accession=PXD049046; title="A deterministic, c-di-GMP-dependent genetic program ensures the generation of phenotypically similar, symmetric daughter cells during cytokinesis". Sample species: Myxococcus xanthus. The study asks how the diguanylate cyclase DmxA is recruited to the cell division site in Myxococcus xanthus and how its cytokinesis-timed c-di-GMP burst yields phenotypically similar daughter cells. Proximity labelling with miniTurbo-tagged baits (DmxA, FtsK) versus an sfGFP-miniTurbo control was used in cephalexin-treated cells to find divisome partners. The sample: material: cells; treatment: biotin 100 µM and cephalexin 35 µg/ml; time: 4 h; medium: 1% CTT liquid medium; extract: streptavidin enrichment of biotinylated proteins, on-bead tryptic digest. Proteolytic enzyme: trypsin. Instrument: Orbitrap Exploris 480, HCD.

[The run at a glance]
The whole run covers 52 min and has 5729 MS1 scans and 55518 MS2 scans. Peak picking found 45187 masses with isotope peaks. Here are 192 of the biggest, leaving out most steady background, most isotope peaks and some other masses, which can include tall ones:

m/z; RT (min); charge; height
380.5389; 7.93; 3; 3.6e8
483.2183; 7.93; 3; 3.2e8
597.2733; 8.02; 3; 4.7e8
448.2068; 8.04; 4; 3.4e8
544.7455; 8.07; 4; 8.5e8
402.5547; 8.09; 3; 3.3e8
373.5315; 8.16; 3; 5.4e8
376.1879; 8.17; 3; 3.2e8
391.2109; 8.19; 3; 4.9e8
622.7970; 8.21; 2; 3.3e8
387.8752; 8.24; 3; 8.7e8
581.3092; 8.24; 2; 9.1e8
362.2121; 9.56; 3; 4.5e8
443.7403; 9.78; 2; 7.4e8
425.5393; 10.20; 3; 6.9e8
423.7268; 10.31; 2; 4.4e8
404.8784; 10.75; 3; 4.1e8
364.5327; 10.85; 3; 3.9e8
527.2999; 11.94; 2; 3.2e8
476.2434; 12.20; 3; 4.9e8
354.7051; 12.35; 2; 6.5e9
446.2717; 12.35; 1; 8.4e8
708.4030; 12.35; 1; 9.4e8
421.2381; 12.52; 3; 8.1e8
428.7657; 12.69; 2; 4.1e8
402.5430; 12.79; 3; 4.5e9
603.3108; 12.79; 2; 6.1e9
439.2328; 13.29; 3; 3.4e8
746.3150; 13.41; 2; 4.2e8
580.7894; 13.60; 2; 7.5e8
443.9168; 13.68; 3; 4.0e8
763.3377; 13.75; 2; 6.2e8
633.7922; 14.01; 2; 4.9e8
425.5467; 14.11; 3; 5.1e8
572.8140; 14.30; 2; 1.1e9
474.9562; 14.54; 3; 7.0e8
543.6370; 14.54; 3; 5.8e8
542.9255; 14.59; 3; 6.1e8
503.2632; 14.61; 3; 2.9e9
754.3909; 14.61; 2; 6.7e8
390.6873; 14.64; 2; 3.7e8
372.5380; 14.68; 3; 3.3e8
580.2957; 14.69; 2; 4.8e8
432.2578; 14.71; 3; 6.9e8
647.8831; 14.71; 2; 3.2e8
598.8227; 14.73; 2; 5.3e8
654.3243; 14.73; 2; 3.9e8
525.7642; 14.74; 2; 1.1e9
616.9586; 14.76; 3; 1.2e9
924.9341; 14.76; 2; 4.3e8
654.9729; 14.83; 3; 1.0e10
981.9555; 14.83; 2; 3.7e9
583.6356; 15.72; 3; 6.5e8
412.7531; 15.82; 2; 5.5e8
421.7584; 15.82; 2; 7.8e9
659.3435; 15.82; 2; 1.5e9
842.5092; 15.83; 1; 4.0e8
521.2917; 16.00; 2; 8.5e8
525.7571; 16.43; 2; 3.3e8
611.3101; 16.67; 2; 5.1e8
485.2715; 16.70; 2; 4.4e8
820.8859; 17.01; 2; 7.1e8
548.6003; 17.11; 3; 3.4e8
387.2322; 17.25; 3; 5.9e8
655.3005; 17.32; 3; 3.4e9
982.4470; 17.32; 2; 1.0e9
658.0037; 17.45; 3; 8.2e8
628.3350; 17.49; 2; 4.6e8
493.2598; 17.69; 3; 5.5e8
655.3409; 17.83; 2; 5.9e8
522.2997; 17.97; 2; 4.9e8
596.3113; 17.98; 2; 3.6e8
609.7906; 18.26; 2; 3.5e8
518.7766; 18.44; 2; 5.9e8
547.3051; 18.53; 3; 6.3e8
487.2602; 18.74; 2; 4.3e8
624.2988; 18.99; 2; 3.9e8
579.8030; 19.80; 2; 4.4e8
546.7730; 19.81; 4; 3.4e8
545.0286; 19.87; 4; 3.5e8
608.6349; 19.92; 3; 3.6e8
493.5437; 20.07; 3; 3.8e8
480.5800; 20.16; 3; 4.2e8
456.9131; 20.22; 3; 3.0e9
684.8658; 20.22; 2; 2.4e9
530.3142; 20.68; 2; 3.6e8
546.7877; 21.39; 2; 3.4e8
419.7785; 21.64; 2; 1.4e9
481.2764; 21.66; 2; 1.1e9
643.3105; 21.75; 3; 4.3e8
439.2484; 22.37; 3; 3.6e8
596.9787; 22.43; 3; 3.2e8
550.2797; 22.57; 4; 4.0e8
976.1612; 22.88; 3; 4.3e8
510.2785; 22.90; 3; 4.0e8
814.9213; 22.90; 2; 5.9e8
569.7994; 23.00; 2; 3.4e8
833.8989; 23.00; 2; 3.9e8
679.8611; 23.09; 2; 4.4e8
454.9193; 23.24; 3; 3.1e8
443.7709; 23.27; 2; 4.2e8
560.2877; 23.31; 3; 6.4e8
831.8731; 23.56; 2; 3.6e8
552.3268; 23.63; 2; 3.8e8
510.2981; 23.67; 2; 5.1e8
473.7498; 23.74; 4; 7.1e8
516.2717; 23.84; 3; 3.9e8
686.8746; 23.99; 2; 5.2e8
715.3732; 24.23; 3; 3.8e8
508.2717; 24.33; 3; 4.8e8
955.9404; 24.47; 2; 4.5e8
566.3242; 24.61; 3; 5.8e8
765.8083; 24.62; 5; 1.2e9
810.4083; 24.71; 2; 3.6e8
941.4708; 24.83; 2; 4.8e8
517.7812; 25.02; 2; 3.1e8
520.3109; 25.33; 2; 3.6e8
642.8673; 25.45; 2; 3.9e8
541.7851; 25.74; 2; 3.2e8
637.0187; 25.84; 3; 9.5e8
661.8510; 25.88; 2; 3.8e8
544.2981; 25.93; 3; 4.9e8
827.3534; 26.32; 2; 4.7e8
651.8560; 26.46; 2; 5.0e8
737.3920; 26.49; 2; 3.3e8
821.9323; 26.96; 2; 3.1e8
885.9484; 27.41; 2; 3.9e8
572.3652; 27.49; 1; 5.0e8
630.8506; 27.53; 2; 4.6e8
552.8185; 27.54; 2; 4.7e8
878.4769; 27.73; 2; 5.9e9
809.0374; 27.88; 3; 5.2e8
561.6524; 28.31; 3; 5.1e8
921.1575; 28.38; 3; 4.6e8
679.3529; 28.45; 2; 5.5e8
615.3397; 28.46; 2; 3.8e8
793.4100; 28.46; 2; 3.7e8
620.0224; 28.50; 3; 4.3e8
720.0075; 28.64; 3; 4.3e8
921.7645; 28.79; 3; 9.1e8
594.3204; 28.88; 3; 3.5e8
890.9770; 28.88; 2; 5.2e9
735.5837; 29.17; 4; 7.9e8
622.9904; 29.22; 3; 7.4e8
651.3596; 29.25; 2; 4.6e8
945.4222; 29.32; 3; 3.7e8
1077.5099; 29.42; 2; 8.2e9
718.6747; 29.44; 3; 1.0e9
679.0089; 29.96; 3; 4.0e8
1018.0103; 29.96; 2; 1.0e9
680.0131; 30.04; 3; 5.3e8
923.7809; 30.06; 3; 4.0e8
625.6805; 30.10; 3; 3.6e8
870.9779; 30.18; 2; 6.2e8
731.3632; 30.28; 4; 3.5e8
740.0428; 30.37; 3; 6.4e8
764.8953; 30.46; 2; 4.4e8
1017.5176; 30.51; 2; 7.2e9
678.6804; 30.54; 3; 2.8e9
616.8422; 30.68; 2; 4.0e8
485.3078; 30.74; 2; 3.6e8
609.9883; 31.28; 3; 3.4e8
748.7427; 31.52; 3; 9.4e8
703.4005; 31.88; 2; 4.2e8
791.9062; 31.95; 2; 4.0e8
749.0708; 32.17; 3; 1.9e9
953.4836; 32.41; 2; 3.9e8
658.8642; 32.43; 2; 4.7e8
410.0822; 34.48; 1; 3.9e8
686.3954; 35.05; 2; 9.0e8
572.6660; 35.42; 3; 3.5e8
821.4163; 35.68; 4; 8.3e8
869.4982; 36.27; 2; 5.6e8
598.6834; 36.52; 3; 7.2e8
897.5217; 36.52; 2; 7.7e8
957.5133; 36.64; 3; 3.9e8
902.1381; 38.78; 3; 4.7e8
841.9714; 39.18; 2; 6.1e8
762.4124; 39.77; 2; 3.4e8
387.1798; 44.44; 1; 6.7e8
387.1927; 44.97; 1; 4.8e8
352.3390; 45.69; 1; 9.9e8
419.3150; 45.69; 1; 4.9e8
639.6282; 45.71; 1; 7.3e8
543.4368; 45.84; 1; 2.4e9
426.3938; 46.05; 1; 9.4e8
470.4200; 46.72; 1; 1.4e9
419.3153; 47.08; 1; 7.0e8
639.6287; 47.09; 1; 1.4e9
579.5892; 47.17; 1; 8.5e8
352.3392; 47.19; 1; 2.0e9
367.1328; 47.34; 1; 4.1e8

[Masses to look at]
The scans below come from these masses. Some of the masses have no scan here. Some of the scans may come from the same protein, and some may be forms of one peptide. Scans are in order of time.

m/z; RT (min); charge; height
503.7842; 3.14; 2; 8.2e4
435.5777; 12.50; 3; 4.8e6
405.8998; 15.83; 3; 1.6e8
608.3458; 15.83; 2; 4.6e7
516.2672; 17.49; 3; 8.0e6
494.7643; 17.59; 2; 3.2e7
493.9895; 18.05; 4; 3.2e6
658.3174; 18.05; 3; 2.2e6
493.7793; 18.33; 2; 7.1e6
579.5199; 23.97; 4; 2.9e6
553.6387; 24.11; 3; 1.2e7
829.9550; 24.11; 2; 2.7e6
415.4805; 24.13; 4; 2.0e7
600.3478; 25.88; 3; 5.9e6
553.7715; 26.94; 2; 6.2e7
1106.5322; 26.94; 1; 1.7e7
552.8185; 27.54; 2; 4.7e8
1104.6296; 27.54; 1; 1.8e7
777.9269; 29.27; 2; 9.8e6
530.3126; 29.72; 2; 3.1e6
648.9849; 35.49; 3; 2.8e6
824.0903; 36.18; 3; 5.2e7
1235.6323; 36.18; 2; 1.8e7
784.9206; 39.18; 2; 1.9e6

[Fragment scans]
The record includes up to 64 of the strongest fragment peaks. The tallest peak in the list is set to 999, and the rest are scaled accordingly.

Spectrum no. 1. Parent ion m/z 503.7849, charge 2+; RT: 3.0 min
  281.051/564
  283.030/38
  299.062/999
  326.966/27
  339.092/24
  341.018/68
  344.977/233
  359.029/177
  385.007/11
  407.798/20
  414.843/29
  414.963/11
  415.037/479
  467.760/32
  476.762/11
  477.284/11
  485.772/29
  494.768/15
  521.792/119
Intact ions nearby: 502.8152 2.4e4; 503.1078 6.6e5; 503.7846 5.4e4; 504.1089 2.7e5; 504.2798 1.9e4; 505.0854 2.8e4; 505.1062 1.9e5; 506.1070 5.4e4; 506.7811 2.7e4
Candidates: no reliable match

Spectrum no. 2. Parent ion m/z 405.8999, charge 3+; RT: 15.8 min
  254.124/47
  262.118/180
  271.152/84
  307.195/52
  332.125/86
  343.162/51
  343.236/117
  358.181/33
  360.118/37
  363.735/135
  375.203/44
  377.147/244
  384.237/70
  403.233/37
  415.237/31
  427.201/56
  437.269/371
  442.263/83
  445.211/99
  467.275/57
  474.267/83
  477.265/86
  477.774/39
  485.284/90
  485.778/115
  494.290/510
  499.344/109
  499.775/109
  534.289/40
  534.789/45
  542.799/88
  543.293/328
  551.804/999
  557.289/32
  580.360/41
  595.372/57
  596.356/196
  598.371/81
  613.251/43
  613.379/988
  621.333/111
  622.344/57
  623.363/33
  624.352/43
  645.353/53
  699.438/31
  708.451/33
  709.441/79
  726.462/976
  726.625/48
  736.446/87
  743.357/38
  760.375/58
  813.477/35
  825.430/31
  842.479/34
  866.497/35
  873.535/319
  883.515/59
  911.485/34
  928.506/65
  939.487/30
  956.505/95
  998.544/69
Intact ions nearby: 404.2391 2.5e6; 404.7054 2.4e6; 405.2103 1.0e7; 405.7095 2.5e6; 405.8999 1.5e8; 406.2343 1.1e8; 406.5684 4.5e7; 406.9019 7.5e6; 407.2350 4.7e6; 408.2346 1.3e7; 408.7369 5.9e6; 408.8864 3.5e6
Candidates:
- LDNFINRPVK	very high, 99%
Explained peaks:
ion	m/z
NF internal	262.118
NR internal	271.152
y(5)++	307.195
b(3)	343.162
y(3)	343.236
y(6)++	363.735
NFI internal	375.203
DNF internal	377.147
INR internal	384.237
y(7)++	437.269
NRPV internal	467.275
y(8)-NH3++	485.778
y(8)++	494.290
y(9)-H2O++	542.799
y(9)-NH3++	543.293
y(9)++	551.804
y(5)-NH3	596.356
y(5)	613.379
y(6)-NH3	709.441
y(6)	726.462
y(7)	873.535

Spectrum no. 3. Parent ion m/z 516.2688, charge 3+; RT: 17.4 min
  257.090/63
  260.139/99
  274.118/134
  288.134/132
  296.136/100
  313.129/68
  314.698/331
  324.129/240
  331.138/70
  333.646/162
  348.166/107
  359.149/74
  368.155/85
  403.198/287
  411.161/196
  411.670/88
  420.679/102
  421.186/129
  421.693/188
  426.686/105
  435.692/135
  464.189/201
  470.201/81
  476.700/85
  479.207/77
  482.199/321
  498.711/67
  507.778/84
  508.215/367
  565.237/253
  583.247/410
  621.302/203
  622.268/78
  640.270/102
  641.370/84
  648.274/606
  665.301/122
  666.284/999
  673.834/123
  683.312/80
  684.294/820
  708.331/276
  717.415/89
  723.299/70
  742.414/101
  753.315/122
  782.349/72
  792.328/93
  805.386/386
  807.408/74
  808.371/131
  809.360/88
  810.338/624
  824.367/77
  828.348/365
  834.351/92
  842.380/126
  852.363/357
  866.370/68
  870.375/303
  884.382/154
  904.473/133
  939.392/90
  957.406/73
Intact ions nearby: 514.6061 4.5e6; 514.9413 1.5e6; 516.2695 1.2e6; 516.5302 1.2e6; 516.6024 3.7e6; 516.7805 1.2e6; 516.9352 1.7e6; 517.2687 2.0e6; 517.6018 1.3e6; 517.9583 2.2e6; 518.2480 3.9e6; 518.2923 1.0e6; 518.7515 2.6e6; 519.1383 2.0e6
Candidates:
- VKGNLETPSLSMDR	high, 90%
Explained peaks:
ion	m/z
y(7)++	403.198
y(3)	421.186
y(4)	508.215
y(5)	621.302
b(6)	641.370
y(6)	708.331
b(7)	742.414
y(7)	805.386

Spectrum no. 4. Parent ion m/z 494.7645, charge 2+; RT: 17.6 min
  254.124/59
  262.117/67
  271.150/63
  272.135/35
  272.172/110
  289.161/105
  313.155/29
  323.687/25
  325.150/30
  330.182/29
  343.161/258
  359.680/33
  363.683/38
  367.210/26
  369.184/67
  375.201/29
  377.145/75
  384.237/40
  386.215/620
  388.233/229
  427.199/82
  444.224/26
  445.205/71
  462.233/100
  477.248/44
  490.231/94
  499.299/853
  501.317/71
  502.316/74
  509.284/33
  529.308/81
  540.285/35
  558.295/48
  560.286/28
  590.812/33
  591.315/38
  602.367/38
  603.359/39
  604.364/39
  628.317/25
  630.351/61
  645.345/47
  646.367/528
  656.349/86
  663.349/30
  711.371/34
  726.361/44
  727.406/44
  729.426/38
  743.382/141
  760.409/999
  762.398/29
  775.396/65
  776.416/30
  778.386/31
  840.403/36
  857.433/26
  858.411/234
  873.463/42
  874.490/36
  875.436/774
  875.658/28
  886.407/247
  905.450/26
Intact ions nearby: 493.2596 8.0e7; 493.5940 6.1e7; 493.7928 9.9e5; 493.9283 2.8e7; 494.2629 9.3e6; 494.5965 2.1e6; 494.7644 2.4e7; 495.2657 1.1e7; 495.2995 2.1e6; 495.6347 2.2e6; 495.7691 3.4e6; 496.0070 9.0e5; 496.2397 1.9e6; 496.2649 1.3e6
Against scan 2, the neutral mass is about 227.16 Da lighter. Shared peaks include that scan's b(3). Shifted by that mass, divided by the ion's charge: scan 2's y(5) to 386.215 (y(3) here), y(6) to 499.299 (y(4) here), y(7) to 646.367 (y(5) here), y(7)++ to 323.687 (y(5)++ here).
Candidates:
- LDNFINRP	very high, 99%
Explained peaks:
ion	m/z
NF internal	262.117
NR internal	271.150
y(2)	272.172
y(5)++	323.687
b(3)-H2O	325.150
b(3)	343.161
y(3)-NH3	369.184
NFI internal	375.201
DNF internal	377.145
INR internal	384.237
y(3)	386.215
a(4)	462.233
b(4)	490.231
y(4)	499.299
y(5)	646.367
y(6)-NH3	743.382
y(6)	760.409
y(7)-H2O	857.433
y(7)-NH3	858.411
b(7)	873.463
y(7)	875.436

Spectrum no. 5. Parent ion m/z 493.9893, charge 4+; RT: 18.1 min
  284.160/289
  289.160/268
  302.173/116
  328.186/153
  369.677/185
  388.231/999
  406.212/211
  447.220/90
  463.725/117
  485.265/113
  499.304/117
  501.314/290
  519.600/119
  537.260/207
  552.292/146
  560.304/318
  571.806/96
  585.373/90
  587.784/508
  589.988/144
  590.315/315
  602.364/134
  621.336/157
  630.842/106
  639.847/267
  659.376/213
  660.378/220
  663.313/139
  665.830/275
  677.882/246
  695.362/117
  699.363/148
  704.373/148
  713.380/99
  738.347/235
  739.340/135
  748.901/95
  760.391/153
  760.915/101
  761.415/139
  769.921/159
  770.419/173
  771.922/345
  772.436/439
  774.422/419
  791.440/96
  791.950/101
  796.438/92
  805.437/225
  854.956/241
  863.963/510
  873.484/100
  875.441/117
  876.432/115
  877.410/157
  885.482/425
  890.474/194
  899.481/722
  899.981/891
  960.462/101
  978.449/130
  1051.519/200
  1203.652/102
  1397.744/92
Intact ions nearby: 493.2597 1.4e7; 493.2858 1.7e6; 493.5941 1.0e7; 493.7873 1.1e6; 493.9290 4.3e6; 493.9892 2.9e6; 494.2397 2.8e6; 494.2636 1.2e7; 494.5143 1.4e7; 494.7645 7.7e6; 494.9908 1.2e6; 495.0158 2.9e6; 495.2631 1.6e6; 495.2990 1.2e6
Candidates:
- EALEAEGVTFDERDHVR	high, 90%
Explained peaks:
ion	m/z
y(6)++	406.212
y(7)++	463.725
y(8)++	537.260
y(9)++	587.784
y(11)++	665.830
Probably mixed in: DVLVIGDGAK, charge 2, m/z 493.78; its peaks: b(3) 328.186, y(5) 447.220, y(6) 560.304, y(7) 659.376

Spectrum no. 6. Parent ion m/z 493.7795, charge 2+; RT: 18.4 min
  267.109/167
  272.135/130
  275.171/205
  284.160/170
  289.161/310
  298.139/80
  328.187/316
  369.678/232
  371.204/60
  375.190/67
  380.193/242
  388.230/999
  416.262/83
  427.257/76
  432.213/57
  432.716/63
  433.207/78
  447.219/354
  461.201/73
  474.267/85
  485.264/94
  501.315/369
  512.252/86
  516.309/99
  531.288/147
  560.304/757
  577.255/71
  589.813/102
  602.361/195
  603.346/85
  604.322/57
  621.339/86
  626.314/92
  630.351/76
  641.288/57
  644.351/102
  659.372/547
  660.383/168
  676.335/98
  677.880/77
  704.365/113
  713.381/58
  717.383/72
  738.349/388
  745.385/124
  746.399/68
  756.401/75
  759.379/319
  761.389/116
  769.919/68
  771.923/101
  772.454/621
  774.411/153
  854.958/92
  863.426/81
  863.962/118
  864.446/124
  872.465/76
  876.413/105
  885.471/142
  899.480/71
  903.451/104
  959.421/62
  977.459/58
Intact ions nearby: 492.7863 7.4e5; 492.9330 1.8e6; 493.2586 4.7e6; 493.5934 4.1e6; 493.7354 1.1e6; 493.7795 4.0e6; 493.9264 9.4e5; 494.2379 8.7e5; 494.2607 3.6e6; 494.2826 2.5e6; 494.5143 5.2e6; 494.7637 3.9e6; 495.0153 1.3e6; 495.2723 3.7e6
Candidates:
- DVLVIGDGAK	very high, 99%
Explained peaks:
ion	m/z
y(3)	275.171
b(3)	328.187
b(4)	427.257
y(5)	447.219
parent-NH3++	485.264
y(6)	560.304
y(7)	659.372
y(8)	772.454
Probably mixed in: AEVKFEGDTLVNR, charge 3, m/z 493.26; its peaks: y(2) 289.161, y(3) 388.230, y(4) 501.315, y(5) 602.361, b(6) 704.365, y(6) 717.383, y(7) 774.411, b(8) 876.413, y(8) 903.451, b(9) 977.459

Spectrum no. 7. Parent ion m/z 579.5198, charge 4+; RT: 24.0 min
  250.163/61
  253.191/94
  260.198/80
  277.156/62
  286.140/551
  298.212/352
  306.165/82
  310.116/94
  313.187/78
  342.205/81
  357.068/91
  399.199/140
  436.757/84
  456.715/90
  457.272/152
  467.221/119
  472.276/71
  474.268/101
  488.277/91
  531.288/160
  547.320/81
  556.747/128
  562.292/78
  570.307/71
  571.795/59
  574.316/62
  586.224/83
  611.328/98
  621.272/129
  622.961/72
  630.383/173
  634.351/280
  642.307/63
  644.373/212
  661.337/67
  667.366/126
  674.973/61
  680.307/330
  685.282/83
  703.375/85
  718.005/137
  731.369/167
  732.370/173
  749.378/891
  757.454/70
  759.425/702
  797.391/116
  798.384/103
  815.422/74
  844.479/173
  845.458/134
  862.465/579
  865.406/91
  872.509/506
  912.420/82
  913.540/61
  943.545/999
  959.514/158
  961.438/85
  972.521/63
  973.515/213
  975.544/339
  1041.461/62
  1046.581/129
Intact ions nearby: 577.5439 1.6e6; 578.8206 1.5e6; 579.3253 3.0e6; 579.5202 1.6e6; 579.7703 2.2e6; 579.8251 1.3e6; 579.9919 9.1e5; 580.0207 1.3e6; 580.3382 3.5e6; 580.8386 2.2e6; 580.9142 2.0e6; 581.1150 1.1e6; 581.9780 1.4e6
Candidates:
- YLN(+0.98)GHFEVIEAEDGEHGLER	high, 95%
Explained peaks:
ion	m/z
b(2)	277.156
y(5)++	306.165
y(7)++	399.199
y(8)++	456.715
y(4)	474.268
y(10)++	556.747
y(5)	611.328
y(11)++	621.272
y(16)+++	622.961
y(18)+++	680.307
y(19)+++	718.005
y(7)	797.391
y(15)++	865.406
y(8)	912.420
b(8)	961.438
y(9)	1041.461

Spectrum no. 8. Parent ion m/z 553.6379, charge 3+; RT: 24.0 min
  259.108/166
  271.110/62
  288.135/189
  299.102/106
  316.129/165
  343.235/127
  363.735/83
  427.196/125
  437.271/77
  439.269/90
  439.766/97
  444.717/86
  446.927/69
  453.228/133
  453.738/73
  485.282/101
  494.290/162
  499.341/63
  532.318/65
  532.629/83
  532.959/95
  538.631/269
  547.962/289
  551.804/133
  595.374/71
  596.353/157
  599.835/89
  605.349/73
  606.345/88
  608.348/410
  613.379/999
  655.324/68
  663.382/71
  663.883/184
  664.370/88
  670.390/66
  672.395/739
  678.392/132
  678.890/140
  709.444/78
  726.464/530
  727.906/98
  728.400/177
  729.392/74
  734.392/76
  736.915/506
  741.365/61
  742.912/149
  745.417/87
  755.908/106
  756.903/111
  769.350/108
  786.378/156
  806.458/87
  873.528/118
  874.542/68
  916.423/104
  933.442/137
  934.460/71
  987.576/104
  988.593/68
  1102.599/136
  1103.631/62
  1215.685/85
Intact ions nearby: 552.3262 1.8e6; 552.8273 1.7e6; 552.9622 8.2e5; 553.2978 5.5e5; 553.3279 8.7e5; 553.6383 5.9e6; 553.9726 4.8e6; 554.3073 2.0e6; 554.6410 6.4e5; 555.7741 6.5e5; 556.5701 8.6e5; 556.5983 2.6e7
Relative to scan 2, the neutral mass is about 443.21 Da heavier. Recurring here: that scan's y(3), y(5), y(6), y(6)++, y(7), y(7)++, y(8)++ and y(9)++. Shifted by that mass: scan 2's b(3) to 786.378 (b(6) here).
Candidates:
- WEKLDNFINRPVK	very high, 99%
Explained peaks:
ion	m/z
a(2)	288.135
b(2)	316.129
y(3)	343.235
y(6)++	363.735
b(3)-NH3	427.196
y(7)++	437.271
y(8)++	494.290
y(4)	499.341
parent-NH3+++	547.962
y(9)++	551.804
y(5)-NH3	596.353
y(10)-NH3++	599.835
y(10)++	608.348
y(5)	613.379
y(11)-H2O++	663.382
y(11)-NH3++	663.883
y(11)++	672.395
y(6)	726.464
y(12)-H2O++	727.906
y(12)-NH3++	728.400
y(12)++	736.915
b(12)++	756.903
b(6)-NH3	769.350
b(6)	786.378
y(7)	873.528
b(7)-NH3	916.423
b(7)	933.442
y(8)	987.576
y(9)	1102.599
y(10)	1215.685

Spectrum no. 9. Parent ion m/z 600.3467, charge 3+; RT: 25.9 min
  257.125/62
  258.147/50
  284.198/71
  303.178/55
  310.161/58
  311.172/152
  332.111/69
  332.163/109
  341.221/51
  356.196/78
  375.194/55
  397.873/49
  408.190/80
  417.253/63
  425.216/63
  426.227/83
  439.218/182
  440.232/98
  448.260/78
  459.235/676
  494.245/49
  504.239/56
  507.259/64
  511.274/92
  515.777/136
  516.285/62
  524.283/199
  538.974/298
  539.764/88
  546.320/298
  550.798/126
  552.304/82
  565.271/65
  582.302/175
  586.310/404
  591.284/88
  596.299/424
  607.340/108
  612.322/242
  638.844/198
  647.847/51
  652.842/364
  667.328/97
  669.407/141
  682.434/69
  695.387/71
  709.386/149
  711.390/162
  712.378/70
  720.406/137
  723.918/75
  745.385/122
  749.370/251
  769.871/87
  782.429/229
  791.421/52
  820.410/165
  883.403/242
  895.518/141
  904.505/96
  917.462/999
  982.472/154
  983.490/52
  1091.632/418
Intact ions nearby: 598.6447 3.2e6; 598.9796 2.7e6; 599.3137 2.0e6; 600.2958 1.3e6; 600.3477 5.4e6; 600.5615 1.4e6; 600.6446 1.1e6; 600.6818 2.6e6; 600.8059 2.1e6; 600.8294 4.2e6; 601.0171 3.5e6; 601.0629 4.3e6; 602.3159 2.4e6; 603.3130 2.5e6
Candidates:
- ALPAAANVPVIAVTAHAGR	very high, 99%
Explained peaks:
ion	m/z
AAN internal	257.125
VIA internal	284.198
y(3)	303.178
NVP internal	311.172
y(7)++	356.196
PAAAN internal	425.216
y(4)	440.232
y(9)++	448.260
y(5)-NH3	494.245
y(5)	511.274
PAAANV internal	524.283
y(17)+++	538.974
y(11)++	546.320
y(6)	612.322
y(7)	711.390
y(15)++	723.918
y(8)	782.429
y(9)	895.518
y(11)	1091.632
Probably mixed in: IAEVLRPHDC(+57.02)LIVTDDIYEK, charge 4, m/z 600.56; its peaks: y(3) 439.218, y(4) 552.304, y(5) 667.328, y(7) 883.403, y(8) 982.472

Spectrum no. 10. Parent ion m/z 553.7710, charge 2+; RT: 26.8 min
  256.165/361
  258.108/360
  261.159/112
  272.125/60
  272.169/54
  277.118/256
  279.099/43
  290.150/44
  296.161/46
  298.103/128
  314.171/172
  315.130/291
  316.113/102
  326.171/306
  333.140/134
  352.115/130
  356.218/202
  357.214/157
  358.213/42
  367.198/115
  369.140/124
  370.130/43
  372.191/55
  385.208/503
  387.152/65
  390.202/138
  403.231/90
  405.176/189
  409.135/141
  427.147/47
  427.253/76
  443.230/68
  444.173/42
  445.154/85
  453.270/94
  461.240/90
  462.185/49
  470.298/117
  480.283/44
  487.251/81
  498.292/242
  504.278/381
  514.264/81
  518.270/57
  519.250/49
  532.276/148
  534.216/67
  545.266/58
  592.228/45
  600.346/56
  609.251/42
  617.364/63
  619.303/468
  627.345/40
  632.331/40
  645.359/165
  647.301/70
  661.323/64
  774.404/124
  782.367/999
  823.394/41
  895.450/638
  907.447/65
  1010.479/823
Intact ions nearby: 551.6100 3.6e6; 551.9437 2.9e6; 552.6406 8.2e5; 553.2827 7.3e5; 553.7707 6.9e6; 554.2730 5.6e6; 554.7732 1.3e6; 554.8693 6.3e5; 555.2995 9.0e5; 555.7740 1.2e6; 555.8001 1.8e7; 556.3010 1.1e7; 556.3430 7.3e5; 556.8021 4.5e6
Candidates:
- AALELFEQEG	very high, 99%
Explained peaks:
ion	m/z
b(3)	256.165
ALE-H2O internal	296.161
ALE internal	314.171
y(3)-H2O	315.130
y(3)-NH3	316.113
y(3)	333.140
LEL internal	356.218
a(4)	357.214
b(4)-H2O	367.198
EQE-H2O internal	369.140
ELF-H2O internal	372.191
b(4)	385.208
EQE internal	387.152
ELF internal	390.202
FEQ internal	405.176
ALEL internal	427.253
y(4)-H2O	444.173
y(4)-NH3	445.154
y(4)	462.185
a(5)	470.298
b(5)-H2O	480.283
b(5)	498.292
FEQE internal	534.216
y(5)-NH3	592.228
y(5)	609.251
a(6)	617.364
b(6)-H2O	627.345
b(6)	645.359
b(7)	774.404

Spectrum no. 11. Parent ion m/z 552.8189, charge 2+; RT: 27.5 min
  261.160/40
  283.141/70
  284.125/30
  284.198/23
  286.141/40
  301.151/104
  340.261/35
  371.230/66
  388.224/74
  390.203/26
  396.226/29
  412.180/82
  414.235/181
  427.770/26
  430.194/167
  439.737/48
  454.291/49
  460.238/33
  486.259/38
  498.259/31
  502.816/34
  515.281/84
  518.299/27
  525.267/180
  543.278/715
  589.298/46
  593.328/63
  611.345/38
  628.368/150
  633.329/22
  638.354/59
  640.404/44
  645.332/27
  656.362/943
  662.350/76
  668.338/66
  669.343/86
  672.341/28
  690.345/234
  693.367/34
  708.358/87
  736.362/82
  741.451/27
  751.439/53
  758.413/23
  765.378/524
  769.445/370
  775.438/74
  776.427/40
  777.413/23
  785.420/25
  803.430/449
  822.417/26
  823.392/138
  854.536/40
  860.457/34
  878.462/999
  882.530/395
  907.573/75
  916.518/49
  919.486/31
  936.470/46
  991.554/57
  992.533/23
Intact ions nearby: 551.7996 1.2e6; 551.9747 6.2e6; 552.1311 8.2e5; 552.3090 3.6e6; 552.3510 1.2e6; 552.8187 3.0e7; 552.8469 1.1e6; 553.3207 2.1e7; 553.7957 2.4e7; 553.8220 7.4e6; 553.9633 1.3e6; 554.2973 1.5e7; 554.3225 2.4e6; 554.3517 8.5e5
Candidates:
- LIIGDKEIFG	very high, 99%
Explained peaks:
ion	m/z
IIG internal	284.198
IGD internal	286.141
GDK internal	301.151
b(3)	340.261
KEI internal	371.230
EIF internal	390.203
IGDK internal	414.235
GDKE internal	430.194
y(8)++	439.737
DKEI internal	486.259
KEIF internal	518.299
y(5)	593.328
b(6)	640.404
y(6)-H2O	690.345
y(6)	708.358
a(7)	741.451
b(7)-H2O	751.439
y(7)	765.378
b(7)	769.445
a(8)	854.536
y(8)-H2O	860.457
y(8)	878.462
b(8)	882.530
y(9)	991.554

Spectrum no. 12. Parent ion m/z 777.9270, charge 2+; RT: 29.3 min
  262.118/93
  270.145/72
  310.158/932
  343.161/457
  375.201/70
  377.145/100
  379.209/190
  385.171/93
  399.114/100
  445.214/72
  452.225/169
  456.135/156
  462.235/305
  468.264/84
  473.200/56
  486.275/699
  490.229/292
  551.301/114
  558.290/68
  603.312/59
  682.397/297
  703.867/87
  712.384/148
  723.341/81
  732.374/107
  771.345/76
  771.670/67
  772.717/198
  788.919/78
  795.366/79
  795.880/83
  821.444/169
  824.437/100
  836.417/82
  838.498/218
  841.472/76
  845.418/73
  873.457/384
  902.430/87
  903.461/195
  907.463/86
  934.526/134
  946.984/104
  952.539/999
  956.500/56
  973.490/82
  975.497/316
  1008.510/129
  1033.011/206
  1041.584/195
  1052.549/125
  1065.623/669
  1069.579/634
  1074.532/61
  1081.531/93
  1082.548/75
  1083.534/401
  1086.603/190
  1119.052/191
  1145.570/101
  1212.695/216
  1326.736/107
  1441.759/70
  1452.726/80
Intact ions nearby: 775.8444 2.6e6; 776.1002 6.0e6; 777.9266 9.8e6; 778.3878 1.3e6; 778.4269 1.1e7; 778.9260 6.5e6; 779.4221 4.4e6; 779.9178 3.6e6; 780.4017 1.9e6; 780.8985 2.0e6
Compared with scan 2, this peptide measures about 339.16 Da heavier. The peaks in common include scan 2's b(3). Moved by the same mass: scan 2's y(3) to 682.397 (y(4) here), y(5) to 952.539 (y(6) here), y(6) to 1065.623 (y(7) here), y(7) to 1212.695 (y(8) here).
Candidates:
- LDNFINRPVK(+226.08)L	high, 90%
Explained peaks:
ion	m/z
NF internal	262.118
b(3)	343.161
NFI internal	375.201
DNF internal	377.145
a(4)	462.235
y(6)-NH3++	468.264
b(4)-NH3	473.200
y(2)	486.275
b(4)	490.229
PVK(+226.08) internal	551.301
b(5)	603.312
y(4)	682.397
b(10)-NH3++	703.867
b(10)++	712.384
y(5)	838.498
b(7)	873.457
y(6)	952.539
a(9)	1041.584
b(9)-NH3	1052.549
y(7)	1065.623
b(9)	1069.579
y(8)	1212.695
y(9)	1326.736
y(10)	1441.759

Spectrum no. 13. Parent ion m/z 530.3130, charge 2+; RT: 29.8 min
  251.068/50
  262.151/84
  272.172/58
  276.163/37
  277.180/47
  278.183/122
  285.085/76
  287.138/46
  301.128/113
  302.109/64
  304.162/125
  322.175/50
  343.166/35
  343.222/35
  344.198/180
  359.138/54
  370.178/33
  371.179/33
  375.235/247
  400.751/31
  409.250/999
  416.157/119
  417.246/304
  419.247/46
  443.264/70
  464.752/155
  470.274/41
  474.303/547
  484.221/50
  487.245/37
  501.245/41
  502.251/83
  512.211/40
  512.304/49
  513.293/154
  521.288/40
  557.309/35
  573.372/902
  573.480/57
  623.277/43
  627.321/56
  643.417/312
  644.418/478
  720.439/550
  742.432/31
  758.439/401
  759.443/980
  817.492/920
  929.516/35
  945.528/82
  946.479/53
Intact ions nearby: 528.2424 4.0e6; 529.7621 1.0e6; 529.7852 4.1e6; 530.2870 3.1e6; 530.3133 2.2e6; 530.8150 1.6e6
Candidates:
- ELPFVVLSR	very high, 99%
Explained peaks:
ion	m/z
y(2)	262.151
y(5)-H2O++	278.183
b(3)-H2O	322.175
PFV internal	344.198
y(3)	375.235
y(7)++	409.250
PFVV internal	443.264
y(4)	474.303
y(5)	573.372
y(6)	720.439
y(7)	817.492
Probably mixed in: GGWDLLLER, charge 2, m/z 529.78; its peaks: b(3) 301.128, y(2) 304.162, b(4) 416.157, y(3) 417.246, y(5) 643.417, y(6) 758.439

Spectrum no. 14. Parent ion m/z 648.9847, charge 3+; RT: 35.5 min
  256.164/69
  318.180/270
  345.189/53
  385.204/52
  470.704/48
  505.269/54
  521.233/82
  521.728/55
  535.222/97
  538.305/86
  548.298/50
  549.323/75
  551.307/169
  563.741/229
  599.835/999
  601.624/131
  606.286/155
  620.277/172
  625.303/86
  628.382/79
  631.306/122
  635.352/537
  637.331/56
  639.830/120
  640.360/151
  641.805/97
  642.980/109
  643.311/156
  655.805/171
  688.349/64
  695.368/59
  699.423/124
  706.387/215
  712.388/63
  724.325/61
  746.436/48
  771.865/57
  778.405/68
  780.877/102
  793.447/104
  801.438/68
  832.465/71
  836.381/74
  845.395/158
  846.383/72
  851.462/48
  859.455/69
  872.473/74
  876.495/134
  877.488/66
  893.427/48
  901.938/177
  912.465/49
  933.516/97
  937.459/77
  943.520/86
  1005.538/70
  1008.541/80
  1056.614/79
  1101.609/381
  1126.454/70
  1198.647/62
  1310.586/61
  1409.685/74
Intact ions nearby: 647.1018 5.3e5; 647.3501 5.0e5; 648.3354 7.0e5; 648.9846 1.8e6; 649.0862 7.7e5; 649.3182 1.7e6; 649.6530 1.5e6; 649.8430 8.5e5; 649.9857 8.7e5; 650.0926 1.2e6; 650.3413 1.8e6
Candidates: no confident match

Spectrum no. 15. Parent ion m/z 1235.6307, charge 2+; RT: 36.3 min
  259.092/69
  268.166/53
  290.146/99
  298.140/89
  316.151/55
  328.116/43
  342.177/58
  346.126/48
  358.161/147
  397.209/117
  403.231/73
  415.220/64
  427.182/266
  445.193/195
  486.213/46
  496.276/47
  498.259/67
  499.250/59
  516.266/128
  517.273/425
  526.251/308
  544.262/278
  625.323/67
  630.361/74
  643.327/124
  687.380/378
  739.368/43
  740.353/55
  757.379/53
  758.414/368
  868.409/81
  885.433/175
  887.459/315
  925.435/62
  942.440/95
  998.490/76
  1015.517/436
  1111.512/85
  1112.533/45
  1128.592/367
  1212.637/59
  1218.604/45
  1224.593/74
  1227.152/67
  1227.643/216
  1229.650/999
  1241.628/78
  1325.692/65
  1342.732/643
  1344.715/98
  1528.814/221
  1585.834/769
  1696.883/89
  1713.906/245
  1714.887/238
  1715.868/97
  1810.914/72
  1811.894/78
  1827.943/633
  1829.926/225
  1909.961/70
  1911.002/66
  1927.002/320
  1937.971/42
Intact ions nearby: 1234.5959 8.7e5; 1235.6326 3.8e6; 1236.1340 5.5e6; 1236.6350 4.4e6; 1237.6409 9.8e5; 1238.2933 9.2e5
Candidates:
- VEESVVNQGWITLQEAGINLDR	very high, 99%
Explained peaks:
ion	m/z
EE internal	259.092
y(2)	290.146
ESV-H2O internal	298.140
ESV internal	316.151
EES-H2O internal	328.116
VNQ internal	342.177
EES internal	346.126
b(3)	358.161
y(3)	403.231
ESVV internal	415.220
b(4)-H2O	427.182
b(4)	445.193
NQGW internal	486.213
a(5)	516.266
y(4)	517.273
b(5)-H2O	526.251
b(5)	544.262
b(6)-H2O	625.323
y(5)	630.361
b(6)	643.327
y(6)	687.380
b(7)-H2O	739.368
b(7)-NH3	740.353
b(7)	757.379
y(7)	758.414
b(8)-NH3	868.409
b(8)	885.433
y(8)	887.459
b(9)-NH3	925.435
y(9)-NH3	998.490
y(9)	1015.517
b(10)-NH3	1111.512
y(10)	1128.592
b(11)-NH3	1224.593
y(11)	1229.650
b(11)	1241.628
y(12)	1342.732
y(13)	1528.814
y(14)	1585.834
y(15)	1713.906
y(16)-NH3	1810.914
y(16)	1827.943
y(17)	1927.002

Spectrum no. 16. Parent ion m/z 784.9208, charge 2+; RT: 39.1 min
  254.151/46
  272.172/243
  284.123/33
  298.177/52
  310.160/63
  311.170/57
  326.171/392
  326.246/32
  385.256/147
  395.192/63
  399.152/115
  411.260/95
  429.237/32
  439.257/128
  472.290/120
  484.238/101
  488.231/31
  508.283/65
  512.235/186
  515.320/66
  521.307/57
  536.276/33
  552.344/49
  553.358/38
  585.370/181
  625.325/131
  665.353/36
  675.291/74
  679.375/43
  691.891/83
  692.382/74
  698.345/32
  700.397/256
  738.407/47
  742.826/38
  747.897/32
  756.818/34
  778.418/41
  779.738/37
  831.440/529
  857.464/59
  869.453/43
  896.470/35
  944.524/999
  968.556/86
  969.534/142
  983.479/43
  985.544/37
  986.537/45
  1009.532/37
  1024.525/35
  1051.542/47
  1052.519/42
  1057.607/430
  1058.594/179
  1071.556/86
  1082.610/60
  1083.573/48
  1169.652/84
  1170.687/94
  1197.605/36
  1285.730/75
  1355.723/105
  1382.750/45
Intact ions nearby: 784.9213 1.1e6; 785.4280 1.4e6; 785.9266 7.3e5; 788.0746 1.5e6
Candidates:
- DAPDLILMDLSLPR	very high, 99%
Explained peaks:
ion	m/z
y(2)	272.172
b(3)	284.123
SLP internal	298.177
PDL internal	326.171
y(3)	385.256
b(4)	399.152
LSLP internal	411.260
DLSL internal	429.237
PDLI internal	439.257
y(4)	472.290
a(5)	484.238
b(5)	512.235
y(5)	585.370
b(6)	625.325
y(12)++	691.891
y(6)	700.397
b(7)	738.407
y(7)	831.440
b(8)	869.453
y(8)	944.524
y(9)	1057.607
y(10)	1170.687
y(11)	1285.730
y(12)	1382.750

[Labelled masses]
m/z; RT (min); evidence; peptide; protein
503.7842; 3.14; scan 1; unknown; -
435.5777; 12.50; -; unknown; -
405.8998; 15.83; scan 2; LDNFINRPVK; birA of Escherichia coli, a contaminant
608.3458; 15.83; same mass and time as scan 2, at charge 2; LDNFINRPVK; birA of Escherichia coli, a contaminant
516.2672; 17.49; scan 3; VKGNLETPSLSMDR; Cell shape determination protein CcmA (A0AAE6G7V4)
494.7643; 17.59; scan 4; LDNFINRP; birA of Escherichia coli, a contaminant
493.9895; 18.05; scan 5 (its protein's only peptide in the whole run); EALEAEGVTFDERDHVR; 6-O-methylguanine DNA methyltransferase, DNA-binding domain protein (Q1D6X3) (rests on one peptide)
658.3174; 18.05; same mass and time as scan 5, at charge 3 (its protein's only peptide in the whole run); EALEAEGVTFDERDHVR; 6-O-methylguanine DNA methyltransferase, DNA-binding domain protein (Q1D6X3) (rests on one peptide)
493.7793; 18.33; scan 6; DVLVIGDGAK; Cell shape determination protein CcmA (A0AAE6G7V4)
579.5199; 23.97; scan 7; YLN(+0.98)GHFEVIEAEDGEHGLER; histidine kinase (A0AAE6FVM5)
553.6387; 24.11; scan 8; WEKLDNFINRPVK; birA of Escherichia coli, a contaminant
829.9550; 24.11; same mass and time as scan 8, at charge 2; WEKLDNFINRPVK; birA of Escherichia coli, a contaminant
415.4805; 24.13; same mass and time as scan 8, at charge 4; WEKLDNFINRPVK; birA of Escherichia coli, a contaminant
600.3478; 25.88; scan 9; ALPAAANVPVIAVTAHAGR; histidine kinase (A0AAE6FVM5)
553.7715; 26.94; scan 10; AALELFEQEG; birA of Escherichia coli, a contaminant
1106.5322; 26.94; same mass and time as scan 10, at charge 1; AALELFEQEG; birA of Escherichia coli, a contaminant
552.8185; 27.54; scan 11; LIIGDKEIFG; birA of Escherichia coli, a contaminant
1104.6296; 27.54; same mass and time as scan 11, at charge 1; LIIGDKEIFG; birA of Escherichia coli, a contaminant
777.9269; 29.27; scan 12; LDNFINRPVK(+226.08)L; birA of Escherichia coli, a contaminant
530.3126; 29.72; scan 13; ELPFVVLSR; histidine kinase (A0AAE6FVM5)
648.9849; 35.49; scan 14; unknown; -
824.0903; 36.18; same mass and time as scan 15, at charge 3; VEESVVNQGWITLQEAGINLDR; birA of Escherichia coli, a contaminant
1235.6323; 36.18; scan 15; VEESVVNQGWITLQEAGINLDR; birA of Escherichia coli, a contaminant
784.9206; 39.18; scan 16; DAPDLILMDLSLPR; histidine kinase (A0AAE6FVM5)

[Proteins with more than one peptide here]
- Scans 2, 4, 8, 10, 11, 12 and 15: 7 peptides of Bifunctional ligase/repressor BirA (birA, P06709, Escherichia coli), a common contaminant. These scans cover residues 214-235, 248-257 and 265-287 of its 321 residues.
- Scans 3 and 6: 2 peptides of Cell shape determination protein CcmA (BHS09_37405, A0AAE6G7V4). These scans cover residues 65-74 and 108-121 of its 150 residues.
- Scans 7, 9, 13 and 16: 4 peptides of histidine kinase (BHS09_03715, A0AAE6FVM5). These scans cover residues 86-94, 878-897, 901-914 and 926-944 of its 981 residues.